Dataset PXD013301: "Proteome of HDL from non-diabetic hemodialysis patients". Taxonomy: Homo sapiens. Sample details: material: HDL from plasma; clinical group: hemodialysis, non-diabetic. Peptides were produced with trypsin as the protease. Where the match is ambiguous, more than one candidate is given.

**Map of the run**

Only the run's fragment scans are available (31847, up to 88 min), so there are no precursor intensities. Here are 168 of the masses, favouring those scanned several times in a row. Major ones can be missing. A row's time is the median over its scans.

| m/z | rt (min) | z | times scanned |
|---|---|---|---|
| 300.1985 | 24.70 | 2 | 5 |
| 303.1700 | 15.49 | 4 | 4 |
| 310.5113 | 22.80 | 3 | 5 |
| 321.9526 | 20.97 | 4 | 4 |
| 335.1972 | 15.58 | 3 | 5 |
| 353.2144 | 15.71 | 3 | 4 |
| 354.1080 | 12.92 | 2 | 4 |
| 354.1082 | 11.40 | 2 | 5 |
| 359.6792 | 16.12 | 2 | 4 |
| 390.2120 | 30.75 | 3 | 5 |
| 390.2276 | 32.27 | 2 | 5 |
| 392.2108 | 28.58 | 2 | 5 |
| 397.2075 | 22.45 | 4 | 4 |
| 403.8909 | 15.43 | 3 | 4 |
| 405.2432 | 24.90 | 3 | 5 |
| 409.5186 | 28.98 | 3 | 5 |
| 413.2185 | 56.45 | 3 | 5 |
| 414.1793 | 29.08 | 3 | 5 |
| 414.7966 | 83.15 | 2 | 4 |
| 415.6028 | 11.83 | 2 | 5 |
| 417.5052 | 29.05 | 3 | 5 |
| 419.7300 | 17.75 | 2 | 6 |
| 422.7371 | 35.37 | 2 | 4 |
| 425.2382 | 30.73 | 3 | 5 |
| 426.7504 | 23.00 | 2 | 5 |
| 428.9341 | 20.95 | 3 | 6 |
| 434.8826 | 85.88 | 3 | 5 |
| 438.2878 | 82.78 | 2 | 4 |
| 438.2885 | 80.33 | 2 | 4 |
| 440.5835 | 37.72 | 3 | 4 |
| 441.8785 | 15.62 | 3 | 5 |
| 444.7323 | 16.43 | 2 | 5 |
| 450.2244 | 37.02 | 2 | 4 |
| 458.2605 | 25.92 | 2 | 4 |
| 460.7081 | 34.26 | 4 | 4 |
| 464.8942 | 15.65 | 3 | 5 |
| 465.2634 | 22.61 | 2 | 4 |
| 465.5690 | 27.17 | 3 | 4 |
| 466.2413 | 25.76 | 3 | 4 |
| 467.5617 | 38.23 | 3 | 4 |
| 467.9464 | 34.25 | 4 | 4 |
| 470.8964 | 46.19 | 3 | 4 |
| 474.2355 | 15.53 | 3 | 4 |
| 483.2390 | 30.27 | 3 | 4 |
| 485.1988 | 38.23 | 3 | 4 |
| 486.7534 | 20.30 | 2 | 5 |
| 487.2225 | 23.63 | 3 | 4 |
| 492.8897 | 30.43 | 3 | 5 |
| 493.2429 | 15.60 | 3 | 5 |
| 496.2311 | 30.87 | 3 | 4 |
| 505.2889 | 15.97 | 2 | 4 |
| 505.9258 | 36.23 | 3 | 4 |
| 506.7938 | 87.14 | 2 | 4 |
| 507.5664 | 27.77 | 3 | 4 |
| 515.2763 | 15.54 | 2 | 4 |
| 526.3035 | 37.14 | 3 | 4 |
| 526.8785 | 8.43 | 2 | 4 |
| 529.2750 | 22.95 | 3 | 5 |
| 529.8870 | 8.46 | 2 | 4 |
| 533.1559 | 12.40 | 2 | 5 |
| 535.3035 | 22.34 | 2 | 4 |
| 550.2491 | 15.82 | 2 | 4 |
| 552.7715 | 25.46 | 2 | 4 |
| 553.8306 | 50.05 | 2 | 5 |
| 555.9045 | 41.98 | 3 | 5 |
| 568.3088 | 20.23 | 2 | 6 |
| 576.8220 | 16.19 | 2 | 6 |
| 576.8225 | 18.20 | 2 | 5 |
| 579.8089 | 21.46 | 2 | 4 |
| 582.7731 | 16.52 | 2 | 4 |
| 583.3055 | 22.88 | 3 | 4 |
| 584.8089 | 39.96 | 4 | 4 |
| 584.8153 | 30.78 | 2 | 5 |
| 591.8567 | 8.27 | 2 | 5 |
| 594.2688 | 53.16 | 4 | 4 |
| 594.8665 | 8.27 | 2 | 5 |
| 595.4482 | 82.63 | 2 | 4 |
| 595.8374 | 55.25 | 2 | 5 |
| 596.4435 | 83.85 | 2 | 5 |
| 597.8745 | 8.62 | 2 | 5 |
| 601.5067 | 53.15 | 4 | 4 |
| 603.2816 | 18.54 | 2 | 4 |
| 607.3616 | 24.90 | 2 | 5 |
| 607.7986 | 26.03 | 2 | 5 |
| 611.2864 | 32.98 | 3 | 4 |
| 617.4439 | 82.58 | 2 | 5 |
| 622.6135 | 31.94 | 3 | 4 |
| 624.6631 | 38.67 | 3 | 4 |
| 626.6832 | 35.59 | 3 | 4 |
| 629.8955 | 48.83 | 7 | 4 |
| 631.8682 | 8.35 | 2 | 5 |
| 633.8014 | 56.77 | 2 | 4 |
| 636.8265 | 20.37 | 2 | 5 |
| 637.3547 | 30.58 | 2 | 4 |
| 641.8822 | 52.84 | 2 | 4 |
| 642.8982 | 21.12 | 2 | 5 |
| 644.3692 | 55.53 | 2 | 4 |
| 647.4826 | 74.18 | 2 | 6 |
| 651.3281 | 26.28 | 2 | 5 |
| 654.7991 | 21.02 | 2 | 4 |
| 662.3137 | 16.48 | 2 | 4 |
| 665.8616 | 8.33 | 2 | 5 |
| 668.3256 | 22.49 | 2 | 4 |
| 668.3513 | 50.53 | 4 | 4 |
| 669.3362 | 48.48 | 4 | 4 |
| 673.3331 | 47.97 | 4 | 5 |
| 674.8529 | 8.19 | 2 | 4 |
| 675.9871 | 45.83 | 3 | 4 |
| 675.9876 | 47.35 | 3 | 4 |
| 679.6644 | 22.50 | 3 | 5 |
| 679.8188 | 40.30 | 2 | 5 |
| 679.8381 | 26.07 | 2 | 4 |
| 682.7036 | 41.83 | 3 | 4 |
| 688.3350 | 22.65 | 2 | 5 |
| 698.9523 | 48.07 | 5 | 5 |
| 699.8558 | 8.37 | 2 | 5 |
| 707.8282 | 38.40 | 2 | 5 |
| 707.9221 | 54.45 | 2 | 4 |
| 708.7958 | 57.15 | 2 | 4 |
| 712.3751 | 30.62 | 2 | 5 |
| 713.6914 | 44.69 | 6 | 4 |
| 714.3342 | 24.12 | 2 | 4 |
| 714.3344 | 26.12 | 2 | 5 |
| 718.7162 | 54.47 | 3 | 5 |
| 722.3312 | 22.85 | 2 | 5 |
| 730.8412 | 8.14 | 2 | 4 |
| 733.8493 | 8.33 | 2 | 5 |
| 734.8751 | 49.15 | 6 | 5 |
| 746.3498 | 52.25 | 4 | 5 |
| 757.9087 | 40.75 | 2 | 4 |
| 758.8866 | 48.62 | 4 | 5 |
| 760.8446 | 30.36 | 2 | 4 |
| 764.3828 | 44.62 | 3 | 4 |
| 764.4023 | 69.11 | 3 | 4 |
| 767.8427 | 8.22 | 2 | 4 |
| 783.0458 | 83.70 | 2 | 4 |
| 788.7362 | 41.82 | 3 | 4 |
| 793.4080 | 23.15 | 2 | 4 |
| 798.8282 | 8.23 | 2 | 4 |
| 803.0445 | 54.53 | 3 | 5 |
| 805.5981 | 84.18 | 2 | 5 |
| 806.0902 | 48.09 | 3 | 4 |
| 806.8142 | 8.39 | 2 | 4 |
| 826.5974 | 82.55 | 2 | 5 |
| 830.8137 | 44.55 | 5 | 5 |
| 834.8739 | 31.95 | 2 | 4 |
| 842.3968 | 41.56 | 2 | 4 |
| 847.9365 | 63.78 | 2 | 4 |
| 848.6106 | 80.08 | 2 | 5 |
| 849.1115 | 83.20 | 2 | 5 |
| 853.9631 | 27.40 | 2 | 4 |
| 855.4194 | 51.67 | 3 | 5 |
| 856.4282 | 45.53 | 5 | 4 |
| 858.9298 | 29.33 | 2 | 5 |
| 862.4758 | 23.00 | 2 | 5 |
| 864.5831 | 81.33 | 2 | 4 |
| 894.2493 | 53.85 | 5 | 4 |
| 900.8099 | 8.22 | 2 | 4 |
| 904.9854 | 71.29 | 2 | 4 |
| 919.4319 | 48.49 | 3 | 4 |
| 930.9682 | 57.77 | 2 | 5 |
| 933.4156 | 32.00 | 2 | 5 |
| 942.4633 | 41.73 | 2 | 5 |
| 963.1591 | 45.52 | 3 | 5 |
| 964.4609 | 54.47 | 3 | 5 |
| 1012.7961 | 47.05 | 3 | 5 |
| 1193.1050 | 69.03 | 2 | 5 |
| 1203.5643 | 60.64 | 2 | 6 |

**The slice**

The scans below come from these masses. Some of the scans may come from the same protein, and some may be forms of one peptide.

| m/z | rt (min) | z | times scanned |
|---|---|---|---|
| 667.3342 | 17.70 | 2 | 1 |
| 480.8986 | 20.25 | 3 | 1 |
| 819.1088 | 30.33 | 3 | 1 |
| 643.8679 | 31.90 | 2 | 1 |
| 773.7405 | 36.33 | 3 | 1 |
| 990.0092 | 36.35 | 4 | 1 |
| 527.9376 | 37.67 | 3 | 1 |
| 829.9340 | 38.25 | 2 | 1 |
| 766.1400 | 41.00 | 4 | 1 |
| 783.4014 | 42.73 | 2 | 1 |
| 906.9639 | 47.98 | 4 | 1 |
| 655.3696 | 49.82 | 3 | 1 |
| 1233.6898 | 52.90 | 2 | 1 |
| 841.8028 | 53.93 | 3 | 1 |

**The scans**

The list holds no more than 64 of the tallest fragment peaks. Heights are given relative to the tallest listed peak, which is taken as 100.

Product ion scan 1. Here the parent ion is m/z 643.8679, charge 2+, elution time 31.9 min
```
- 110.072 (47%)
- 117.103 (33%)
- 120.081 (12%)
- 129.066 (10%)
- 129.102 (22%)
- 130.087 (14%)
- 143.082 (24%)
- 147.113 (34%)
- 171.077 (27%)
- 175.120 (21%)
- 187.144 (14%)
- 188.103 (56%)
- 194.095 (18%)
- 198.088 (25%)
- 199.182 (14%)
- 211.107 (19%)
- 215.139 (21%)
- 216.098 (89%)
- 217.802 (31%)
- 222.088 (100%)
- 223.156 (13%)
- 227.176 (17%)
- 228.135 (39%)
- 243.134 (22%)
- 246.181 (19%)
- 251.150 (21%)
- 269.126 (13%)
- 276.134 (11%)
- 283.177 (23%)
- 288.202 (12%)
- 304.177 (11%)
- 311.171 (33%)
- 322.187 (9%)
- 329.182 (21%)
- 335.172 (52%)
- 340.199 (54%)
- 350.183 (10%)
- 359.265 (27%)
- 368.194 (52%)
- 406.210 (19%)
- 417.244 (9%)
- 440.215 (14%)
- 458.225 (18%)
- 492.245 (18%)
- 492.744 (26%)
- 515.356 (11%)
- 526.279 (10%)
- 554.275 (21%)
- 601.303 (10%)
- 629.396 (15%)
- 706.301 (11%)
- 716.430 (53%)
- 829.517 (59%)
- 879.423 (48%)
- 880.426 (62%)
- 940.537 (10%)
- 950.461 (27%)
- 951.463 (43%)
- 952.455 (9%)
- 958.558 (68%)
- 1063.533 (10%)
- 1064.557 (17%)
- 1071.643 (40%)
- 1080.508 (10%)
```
Candidates:
* NTLELSNGVIVK - 99%
Fragment matches: 129.102: y1-18; 130.087: y1-17; 147.113: y1; 188.103: a2; 198.088: b2-18; 216.098: b2; 246.181: y2; 311.171: b3-18; 329.182: b3; 359.265: y3; 440.215: b4-18; 458.225: b4; 515.356: y5; 629.396: y6; 716.430: y7; 829.517: y8; 958.558: y9; 1071.643: y10

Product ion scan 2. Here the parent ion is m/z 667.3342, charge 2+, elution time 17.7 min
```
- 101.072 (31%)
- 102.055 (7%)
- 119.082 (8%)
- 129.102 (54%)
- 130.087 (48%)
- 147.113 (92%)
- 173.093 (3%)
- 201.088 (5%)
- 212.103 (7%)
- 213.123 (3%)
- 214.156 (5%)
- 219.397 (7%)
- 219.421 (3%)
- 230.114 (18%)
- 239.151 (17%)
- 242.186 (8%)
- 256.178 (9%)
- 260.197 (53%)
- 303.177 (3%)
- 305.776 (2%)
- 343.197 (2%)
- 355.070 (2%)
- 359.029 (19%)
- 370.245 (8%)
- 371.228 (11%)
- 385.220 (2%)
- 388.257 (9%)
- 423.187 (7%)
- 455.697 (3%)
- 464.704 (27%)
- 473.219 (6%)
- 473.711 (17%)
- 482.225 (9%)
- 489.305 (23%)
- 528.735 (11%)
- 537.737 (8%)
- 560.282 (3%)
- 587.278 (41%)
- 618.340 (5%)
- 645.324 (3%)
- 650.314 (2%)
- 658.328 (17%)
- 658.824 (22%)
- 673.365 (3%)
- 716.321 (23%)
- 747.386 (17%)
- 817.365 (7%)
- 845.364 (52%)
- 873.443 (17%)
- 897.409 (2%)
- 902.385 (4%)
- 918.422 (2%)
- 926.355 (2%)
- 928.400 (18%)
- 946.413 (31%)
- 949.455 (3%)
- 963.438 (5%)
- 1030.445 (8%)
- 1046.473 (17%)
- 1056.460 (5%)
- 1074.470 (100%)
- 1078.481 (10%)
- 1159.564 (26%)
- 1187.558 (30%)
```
Candidates:
* VRESDEETQIK - 99%
Fragment matches: 101.072: immonium Q; 102.055: immonium E; 129.102: y1-18; 130.087: y1-17; 147.113: y1; 212.103: int TQ-18; 230.114: int TQ; 239.151: b2-17; 242.186: y2-18; 256.178: b2; 260.197: y2; 343.197: int TQI; 370.245: y3-18; 371.228: y3-17; 385.220: b3; 388.257: y3; 423.187: b7(2+); 464.704: b8-18(2+); 473.711: b8(2+); 489.305: y4; 528.735: b9-18(2+); 537.737: b9(2+); 587.278: b5; 618.340: y5; 658.328: precursor-18(2+); 658.824: precursor-17(2+); 716.321: b6; 747.386: y6; 817.365: a7; 845.364: b7; 918.422: a8; 928.400: b8-18; 946.413: b8; 949.455: y8; 1046.473: a9; 1056.460: b9-18; 1074.470: b9; 1078.481: y9; 1159.564: a10; 1187.558: b10

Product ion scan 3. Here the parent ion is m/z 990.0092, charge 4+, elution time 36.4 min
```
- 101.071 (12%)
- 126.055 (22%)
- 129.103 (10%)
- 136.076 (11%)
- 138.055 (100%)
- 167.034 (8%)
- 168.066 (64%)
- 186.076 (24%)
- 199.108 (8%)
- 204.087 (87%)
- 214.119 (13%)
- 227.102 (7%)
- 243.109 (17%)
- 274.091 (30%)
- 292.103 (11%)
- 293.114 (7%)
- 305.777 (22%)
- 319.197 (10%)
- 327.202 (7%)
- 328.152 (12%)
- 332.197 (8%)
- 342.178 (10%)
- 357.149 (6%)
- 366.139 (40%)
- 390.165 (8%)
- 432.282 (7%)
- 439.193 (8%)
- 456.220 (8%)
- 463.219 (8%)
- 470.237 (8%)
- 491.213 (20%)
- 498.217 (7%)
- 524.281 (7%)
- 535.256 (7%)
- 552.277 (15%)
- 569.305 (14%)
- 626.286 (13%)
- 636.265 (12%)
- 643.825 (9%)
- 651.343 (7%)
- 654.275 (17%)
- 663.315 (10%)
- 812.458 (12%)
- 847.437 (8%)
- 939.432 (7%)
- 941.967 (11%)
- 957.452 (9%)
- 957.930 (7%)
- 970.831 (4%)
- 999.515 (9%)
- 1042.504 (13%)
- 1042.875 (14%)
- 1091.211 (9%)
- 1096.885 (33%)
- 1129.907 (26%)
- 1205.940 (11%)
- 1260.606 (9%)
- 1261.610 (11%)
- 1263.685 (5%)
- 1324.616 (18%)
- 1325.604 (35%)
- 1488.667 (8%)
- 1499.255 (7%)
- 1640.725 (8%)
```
Candidates:
* VNQNLVYESGSLNFSKLEIQSQVDSQHVGHSVLTAK isolated at M+1 - 60%
* VNQNLVYESGSLN(+0.98)FSKLEIQSQVDSQHVGHSVLTAK - 15%
* VNQNLVYESGSLNFSKLEIQSQ(+0.98)VDSQHVGHSVLTAK - 10%
Fragment matches (best match): 101.071: immonium Q; 129.103: y1-18; 136.076: immonium Y; 214.119: b2; 319.197: y3; 342.178: b3; 432.282: y4; 439.193: b4-17; 456.220: b4; 552.277: b5-17; 569.305: b5; 651.343: b6-17; 812.458: y8; 999.515: y28(3+); 1096.885: y30(3+); 1129.907: y31(3+); 1263.685: y12

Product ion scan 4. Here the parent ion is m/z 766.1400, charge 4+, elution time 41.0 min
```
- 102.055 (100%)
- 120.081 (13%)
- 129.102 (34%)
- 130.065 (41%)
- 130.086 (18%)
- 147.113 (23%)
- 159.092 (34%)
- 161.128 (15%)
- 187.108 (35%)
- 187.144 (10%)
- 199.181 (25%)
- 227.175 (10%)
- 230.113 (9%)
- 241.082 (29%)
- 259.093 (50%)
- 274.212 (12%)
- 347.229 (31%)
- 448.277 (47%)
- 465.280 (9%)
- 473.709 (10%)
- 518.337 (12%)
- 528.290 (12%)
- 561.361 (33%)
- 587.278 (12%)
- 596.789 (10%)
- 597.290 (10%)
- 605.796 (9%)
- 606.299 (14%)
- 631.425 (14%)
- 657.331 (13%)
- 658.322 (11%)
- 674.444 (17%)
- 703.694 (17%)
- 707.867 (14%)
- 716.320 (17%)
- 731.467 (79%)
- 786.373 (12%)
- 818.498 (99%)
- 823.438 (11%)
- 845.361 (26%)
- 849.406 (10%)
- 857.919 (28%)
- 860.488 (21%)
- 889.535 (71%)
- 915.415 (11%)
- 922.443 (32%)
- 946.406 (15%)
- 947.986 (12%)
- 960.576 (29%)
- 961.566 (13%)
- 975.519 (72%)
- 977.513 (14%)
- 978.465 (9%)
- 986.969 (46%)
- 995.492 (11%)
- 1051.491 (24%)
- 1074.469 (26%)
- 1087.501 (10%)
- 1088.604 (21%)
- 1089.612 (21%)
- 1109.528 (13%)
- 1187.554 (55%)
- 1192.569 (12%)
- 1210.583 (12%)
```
Against scan 2, this peptide measures about 1727.88 Da heavier. Shared peaks include that scan's b5, b6, b7, b8, b8(2+), b9, b10 and y1.
Candidates:
* VRESDEETQIKVNWEEEAASGLLTSLK - 99%
Fragment matches: 102.055: immonium E; 129.102: y1-18; 130.086: y1-17; 147.113: y1; 159.092: immonium W; 199.181: int LL-28; 227.175: int LL; 230.113: int TQ; 241.082: int EE-18; 259.093: int EE; 347.229: y3; 448.277: y4; 473.709: b8(2+); 528.290: int KVNW; 561.361: y5; 587.278: b5; 658.322: b11(2+); 674.444: y6; 707.867: b12(2+); 716.320: b6; 731.467: y7; 818.498: y8; 845.361: b7; 849.406: b14-17(2+); 857.919: b14(2+); 889.535: y9; 922.443: b15(2+); 946.406: b8; 960.576: y10; 986.969: b16(2+); 1051.491: b17(2+); 1074.469: b9; 1089.612: y11; 1187.554: b10

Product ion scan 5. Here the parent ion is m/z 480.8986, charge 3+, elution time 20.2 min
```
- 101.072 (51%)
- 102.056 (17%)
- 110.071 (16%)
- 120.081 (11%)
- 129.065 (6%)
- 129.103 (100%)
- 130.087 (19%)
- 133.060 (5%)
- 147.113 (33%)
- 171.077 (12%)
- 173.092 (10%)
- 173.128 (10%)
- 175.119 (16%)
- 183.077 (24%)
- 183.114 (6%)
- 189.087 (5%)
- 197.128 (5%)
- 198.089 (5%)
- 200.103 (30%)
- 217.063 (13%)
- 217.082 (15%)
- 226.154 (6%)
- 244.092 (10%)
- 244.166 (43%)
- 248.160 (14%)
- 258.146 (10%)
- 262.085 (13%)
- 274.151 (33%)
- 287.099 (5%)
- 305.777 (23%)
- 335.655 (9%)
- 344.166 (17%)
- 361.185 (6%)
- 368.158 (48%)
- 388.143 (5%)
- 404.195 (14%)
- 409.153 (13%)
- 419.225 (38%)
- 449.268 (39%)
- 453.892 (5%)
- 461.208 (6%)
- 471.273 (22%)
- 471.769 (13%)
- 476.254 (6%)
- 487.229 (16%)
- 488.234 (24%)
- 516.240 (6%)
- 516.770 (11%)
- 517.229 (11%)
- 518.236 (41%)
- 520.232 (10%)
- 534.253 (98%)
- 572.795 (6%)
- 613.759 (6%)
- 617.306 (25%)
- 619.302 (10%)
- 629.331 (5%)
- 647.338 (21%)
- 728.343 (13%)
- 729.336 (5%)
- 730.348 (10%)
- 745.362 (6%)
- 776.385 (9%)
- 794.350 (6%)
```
Candidates:
* M(+15.99)NFKQELN(+0.98)GNTK - 99%
Fragment matches: 101.072: immonium Q; 102.056: immonium E; 120.081: immonium F; 129.103: y1-18; 130.087: y1-17; 147.113: y1; 173.092: y3-17(2+); 198.089: b2-64; 248.160: y2; 262.085: b2; 287.099: int N(+0.98)GN; 409.153: b3; 419.225: y4; 516.240: y5-18; 516.770: y9(2+); 517.229: y5-17; 534.253: y5; 629.331: y6-18; 647.338: y6; 730.348: b6-64; 776.385: y7; 794.350: b6

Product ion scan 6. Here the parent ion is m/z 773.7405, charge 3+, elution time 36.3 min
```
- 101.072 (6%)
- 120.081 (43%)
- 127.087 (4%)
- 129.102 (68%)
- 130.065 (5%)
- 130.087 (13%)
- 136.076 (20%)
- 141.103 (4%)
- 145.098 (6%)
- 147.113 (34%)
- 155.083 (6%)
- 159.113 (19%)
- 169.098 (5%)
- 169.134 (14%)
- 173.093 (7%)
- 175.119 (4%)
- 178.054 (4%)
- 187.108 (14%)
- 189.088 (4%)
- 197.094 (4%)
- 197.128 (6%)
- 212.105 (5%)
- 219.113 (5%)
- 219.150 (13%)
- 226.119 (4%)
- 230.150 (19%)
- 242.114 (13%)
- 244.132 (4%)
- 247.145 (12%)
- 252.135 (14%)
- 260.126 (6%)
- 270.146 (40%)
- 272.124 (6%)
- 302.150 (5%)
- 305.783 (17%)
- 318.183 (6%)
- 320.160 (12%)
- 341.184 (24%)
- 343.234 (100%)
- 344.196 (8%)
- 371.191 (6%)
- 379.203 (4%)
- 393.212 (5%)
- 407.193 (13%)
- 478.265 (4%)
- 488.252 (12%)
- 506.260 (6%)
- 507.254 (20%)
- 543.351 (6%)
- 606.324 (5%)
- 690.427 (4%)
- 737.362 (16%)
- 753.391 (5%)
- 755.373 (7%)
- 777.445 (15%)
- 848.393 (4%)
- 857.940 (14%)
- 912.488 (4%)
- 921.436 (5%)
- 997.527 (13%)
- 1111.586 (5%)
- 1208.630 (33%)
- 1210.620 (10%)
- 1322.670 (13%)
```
Candidates:
* VSTAFVYTKNPNGYSFSIPVK - 99%
Fragment matches: 120.081: immonium F; 129.102: y1-18; 130.087: y1-17; 136.076: immonium Y; 145.098: int TA-28; 147.113: y1; 155.083: int TA-18; 159.113: a2; 169.098: b2-18; 169.134: int PV-28; 173.093: int TA; 187.108: b2; 189.088: int ST; 197.128: int PV; 212.105: int NP; 219.113: int AF; 219.150: int FV-28; 230.150: int TK; 242.114: int STA-18; 247.145: int FV; 260.126: int STA; 270.146: b3-18; 302.150: int TAF-18; 318.183: int AFV; 320.160: int TAF; 341.184: b4-18; 343.234: y3; 393.212: int YTK; 407.193: int STAF; 478.265: a5; 488.252: b5-18; 506.260: b5; 507.254: int YTKN; 543.351: y5; 690.427: y6; 777.445: y7; 857.940: y15(2+); 997.527: b9; 1111.586: b10; 1208.630: b11; 1322.670: b12

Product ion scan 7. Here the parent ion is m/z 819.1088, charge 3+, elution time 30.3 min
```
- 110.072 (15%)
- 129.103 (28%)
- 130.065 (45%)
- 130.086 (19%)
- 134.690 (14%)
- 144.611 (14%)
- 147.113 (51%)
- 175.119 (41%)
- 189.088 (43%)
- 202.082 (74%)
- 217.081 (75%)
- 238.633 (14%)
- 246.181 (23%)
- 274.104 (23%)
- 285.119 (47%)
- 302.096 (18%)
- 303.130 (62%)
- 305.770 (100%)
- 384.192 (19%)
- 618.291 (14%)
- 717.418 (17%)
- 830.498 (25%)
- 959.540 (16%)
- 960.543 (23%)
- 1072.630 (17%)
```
Candidates:
* SNTVASLHTEKNTLELSN(+0.98)GVIVK - 80%
Fragment matches: 110.072: immonium H; 129.103: y1-18; 130.086: y1-17; 147.113: y1; 202.082: b2; 246.181: y2; 285.119: b3-18; 303.130: b3; 384.192: b4-18; 717.418: y7; 830.498: y8; 959.540: y9; 1072.630: y10

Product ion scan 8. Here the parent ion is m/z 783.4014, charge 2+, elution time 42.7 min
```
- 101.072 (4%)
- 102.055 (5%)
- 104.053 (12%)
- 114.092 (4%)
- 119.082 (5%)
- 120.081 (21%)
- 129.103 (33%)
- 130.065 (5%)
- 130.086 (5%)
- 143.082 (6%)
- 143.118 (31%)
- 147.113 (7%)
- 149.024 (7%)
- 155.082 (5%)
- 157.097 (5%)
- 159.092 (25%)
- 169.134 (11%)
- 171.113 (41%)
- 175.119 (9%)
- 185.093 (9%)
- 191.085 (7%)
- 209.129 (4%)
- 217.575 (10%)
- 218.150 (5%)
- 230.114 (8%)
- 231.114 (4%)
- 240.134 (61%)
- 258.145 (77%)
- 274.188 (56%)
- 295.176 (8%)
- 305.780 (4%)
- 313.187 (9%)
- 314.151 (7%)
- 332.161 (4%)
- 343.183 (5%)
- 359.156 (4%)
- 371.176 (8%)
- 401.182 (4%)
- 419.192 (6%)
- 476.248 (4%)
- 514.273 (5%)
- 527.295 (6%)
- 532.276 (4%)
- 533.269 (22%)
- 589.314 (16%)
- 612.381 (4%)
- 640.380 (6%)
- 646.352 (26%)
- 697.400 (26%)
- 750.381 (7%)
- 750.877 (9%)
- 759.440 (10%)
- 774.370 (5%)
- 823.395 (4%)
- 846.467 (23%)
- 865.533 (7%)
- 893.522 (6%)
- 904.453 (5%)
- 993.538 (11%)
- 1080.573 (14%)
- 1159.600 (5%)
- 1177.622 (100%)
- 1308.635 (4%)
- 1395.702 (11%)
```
Candidates:
* AVSMPSFSILGSDVR - 99%
Fragment matches: 104.053: immonium M; 120.081: immonium F; 143.118: a2; 157.097: int PS-28; 171.113: b2; 175.119: y1; 185.093: int PS; 240.134: b3-18; 258.145: b3; 274.188: y2; 314.151: int PSF-18; 332.161: int PSF; 359.156: int GSDV; 371.176: b4-18; 419.192: int PSFS; 476.248: y4; 532.276: y10-17(2+); 533.269: y5; 589.314: y11(2+); 646.352: y6; 759.440: y7; 846.467: y8; 993.538: y9; 1080.573: y10; 1177.622: y11; 1395.702: y13

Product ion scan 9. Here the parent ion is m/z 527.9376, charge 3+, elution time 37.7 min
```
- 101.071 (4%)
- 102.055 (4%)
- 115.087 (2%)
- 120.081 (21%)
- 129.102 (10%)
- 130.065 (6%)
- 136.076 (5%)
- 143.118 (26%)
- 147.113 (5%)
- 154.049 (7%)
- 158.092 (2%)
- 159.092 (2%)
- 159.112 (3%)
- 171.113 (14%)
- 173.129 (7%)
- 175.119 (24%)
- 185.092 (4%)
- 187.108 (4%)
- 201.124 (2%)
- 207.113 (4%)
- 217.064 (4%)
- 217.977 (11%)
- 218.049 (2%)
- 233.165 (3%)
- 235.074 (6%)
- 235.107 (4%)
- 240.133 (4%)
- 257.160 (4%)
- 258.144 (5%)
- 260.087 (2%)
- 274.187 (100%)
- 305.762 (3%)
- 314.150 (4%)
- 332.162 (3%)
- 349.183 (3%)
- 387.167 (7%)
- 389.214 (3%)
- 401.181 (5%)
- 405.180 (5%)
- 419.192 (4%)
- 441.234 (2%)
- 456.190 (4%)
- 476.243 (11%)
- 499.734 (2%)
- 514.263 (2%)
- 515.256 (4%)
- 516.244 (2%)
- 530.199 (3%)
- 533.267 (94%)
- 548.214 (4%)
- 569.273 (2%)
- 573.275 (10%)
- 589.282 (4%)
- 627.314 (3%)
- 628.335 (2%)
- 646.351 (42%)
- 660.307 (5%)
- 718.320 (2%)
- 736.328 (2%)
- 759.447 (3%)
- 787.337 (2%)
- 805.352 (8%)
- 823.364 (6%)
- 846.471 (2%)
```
Compared with scan 8, the neutral mass is about 16.00 Da heavier. Recurring here: that scan's b2, b3, y1, y2, y4, y5, y6 and y8.
Candidates:
* AVSM(+15.99)PSFSILGSDVR - 99%
Fragment matches: 120.081: immonium F; 143.118: a2; 158.092: y1-17; 159.112: int VS-28; 171.113: b2; 173.129: int SI-28; 175.119: y1; 185.092: int PS; 187.108: int VS; 201.124: int SI; 207.113: int SF-28; 217.064: int SM(+15.99)-18; 235.074: int SM(+15.99); 235.107: int SF; 240.133: b3-18; 257.160: y2-17; 258.144: b3; 260.087: int GSD; 274.187: y2; 314.150: int PSF-18; 332.162: int PSF; 387.167: b4-18; 389.214: y3; 405.180: b4; 419.192: int PSFS; 476.243: y4; 515.256: y5-18; 516.244: y5-17; 533.267: y5; 628.335: y6-18; 646.351: y6; 718.320: b7-18; 736.328: b7; 805.352: b8-18; 823.364: b8; 846.471: y8

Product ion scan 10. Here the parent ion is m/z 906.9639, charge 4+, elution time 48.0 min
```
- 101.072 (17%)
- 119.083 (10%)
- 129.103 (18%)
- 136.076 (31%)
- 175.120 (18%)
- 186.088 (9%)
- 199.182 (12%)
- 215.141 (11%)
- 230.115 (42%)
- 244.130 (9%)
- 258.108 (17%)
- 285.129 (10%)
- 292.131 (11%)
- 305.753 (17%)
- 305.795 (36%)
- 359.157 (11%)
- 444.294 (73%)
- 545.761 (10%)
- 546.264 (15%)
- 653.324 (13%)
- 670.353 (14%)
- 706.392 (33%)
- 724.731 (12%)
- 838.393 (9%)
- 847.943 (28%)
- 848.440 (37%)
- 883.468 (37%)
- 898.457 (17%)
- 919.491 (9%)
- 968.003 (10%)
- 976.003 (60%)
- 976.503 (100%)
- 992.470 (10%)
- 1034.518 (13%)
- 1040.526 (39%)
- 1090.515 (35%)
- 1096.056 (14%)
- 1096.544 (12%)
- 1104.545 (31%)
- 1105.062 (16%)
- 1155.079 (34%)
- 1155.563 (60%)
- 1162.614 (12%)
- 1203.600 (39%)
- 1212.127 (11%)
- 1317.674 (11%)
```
Candidates:
* DKAQNLYQELLTQEGQASFQGLKDNVFDGLVR - 99%
Fragment matches: 101.072: immonium Q; 136.076: immonium Y; 175.120: y1; 186.088: int GQ; 215.141: int LT; 230.115: int TQ; 244.130: b2; 258.108: int QE; 292.131: int YQ; 359.157: int TQE; 444.294: y4; 545.761: b9(2+); 653.324: b6-17; 670.353: b6; 706.392: y6; 847.943: y15(2+); 848.440: y15(2+) 13C; 883.468: y16(2+); 919.491: y8; 976.003: y18(2+); 976.503: y18(2+) 13C; 1034.518: y9; 1040.526: y19(2+); 1090.515: b9; 1096.056: y20-17(2+); 1104.545: y20(2+); 1155.079: y21(2+); 1162.614: y10; 1203.600: b10

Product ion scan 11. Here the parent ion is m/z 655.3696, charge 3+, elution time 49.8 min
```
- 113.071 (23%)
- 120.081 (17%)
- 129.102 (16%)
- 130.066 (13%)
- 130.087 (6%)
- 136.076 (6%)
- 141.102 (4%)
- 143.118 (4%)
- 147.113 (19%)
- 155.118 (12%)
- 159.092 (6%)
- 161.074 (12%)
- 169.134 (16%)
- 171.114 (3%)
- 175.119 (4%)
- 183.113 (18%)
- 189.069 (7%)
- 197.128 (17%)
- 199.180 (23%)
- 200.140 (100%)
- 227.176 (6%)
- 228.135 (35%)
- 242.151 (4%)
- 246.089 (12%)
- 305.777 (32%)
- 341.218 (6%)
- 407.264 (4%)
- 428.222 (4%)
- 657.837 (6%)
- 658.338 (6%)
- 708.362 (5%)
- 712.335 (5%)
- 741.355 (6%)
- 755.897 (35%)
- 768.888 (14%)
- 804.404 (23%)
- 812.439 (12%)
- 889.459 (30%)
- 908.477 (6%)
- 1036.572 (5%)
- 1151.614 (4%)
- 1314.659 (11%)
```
Candidates:
* NIILPVYDKSLWDFLK - 99%
Fragment matches: 120.081: immonium F; 129.102: y1-18; 130.087: y1-17; 136.076: immonium Y; 147.113: y1; 159.092: immonium W; 169.134: int PV-28; 197.128: int PV; 199.180: int II-28; 200.140: a2; 227.176: int II; 228.135: b2; 341.218: b3; 407.264: y3; 657.837: y10(2+); 658.338: y10(2+) 13C; 708.362: y5; 755.897: y12(2+); 812.439: y13(2+); 908.477: y7; 1036.572: y8; 1151.614: y9; 1314.659: y10

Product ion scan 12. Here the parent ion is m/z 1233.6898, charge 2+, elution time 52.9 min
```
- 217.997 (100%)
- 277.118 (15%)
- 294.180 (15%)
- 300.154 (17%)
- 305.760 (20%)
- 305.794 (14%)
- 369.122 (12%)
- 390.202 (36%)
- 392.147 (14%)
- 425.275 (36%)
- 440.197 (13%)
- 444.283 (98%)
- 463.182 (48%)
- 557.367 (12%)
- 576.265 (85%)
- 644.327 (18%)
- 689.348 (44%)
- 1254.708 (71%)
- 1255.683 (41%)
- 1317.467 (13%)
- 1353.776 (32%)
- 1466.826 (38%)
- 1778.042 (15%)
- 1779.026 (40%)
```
Candidates:
* IADFELPTIIVPEQTIEIPSIK - 90%
Fragment matches: 277.118: int FE; 300.154: b3; 390.202: int FEL; 392.147: int DFE; 425.275: int LPTI; 444.283: y4; 463.182: int ADFE; 557.367: y5; 576.265: b5; 689.348: b6; 1254.708: y11; 1353.776: y12; 1466.826: y13; 1778.042: y16

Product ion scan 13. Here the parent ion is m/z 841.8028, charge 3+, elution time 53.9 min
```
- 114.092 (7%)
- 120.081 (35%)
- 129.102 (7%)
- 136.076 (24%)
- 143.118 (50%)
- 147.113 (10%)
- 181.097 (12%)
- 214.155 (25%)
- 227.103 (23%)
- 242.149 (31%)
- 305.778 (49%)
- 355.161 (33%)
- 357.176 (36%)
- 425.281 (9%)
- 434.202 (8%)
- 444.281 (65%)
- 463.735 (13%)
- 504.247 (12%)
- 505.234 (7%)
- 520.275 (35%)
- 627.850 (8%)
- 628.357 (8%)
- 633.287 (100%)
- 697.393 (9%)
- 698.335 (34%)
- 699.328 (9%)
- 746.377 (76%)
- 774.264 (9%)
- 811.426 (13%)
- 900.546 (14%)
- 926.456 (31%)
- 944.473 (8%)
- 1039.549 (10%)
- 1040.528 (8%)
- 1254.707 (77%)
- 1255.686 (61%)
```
Candidates:
* (+57.02)-IADFELPTIIVPEQTIEIPSIK - 40%
Fragment matches: 120.081: immonium F; 129.102: y1-18; 143.118: a1; 147.113: y1; 214.155: a2; 227.103: int PE; 242.149: b2; 355.161: int PEQ; 357.176: b3; 444.281: y4; 504.247: b4; 627.850: y11(2+); 628.357: y11(2+) 13C; 633.287: b5; 698.335: int PEQTIE; 746.377: b6; 900.546: y8; 926.456: b8-18; 944.473: b8; 1039.549: b9-18; 1254.707: y11

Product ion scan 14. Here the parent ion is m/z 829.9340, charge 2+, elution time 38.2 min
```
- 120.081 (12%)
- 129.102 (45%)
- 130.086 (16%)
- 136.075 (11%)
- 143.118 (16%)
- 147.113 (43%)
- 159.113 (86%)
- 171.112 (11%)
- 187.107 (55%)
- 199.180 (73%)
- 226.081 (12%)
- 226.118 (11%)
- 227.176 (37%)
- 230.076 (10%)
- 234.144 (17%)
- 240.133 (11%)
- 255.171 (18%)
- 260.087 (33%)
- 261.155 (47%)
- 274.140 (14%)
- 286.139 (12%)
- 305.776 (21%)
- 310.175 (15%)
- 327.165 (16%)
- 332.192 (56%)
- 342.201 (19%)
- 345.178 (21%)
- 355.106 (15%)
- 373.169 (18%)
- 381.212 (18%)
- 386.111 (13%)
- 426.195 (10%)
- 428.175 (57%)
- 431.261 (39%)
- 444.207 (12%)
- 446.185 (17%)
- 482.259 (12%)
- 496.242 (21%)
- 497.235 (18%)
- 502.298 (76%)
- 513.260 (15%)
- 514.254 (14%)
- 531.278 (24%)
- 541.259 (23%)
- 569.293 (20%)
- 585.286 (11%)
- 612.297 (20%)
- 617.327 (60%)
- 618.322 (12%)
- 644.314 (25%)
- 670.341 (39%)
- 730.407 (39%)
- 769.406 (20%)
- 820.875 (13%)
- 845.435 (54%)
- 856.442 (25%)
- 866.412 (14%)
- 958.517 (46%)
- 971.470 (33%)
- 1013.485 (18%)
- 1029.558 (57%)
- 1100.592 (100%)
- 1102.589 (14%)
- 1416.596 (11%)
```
Candidates:
* SVSDGIAALDLN(+0.98)AVANK - 99%
Fragment matches: 129.102: y1-18; 130.086: y1-17; 143.118: int GI-28; 147.113: y1; 159.113: a2; 171.112: int GI; 187.107: b2; 260.087: int SDG; 261.155: y2; 274.140: b3; 286.139: int DGI; 332.192: y3; 342.201: int LDL; 373.169: int SDGI; 428.175: b5-18; 431.261: y4; 446.185: b5; 502.298: y5; 541.259: b6-18; 612.297: b7-18; 617.327: y6; 730.407: y7; 845.435: y8; 958.517: y9; 1029.558: y10; 1100.592: y11

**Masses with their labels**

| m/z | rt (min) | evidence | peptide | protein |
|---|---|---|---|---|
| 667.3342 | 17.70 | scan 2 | VRESDEETQIK | APOB |
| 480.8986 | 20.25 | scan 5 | M(+15.99)NFKQELN(+0.98)GNTK | APOB |
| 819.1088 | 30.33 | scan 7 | SNTVASLHTEKNTLELSN(+0.98)GVIVK (uncertain) | APOB, if the peptide is right |
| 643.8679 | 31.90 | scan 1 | NTLELSNGVIVK | APOB |
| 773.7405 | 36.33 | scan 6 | VSTAFVYTKNPNGYSFSIPVK | APOB |
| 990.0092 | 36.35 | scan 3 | VNQNLVYESGSLNFSKLEIQSQVDSQHVGHSVLTAK isolated at M+1 (modification uncertain) | APOB |
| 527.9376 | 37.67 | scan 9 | AVSM(+15.99)PSFSILGSDVR | APOB |
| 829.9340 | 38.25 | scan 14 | SVSDGIAALDLN(+0.98)AVANK | APOB |
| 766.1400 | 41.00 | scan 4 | VRESDEETQIKVNWEEEAASGLLTSLK | APOB |
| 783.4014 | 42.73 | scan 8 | AVSMPSFSILGSDVR | APOB |
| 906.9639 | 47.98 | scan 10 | DKAQNLYQELLTQEGQASFQGLKDNVFDGLVR | APOB |
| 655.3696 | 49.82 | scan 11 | NIILPVYDKSLWDFLK | APOB |
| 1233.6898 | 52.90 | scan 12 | IADFELPTIIVPEQTIEIPSIK | APOB |
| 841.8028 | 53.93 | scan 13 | (+57.02)-IADFELPTIIVPEQTIEIPSIK (only a guess) | APOB, if the peptide is right |

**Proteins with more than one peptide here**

- Scans 1, 2, 3, 4, 5, 6, 8, 9, 10, 11, 12 and 14: 11 peptides of Apolipoprotein B-100 (APOB, P04114). These scans cover residues 2865-2876, 2970-3005, 3277-3291, 3438-3449, 3674-3689, 3704-3724, 3830-3868, 4045-4071 and 4146-4177 of its 4563 residues. Scans 7 and 13 may belong here too.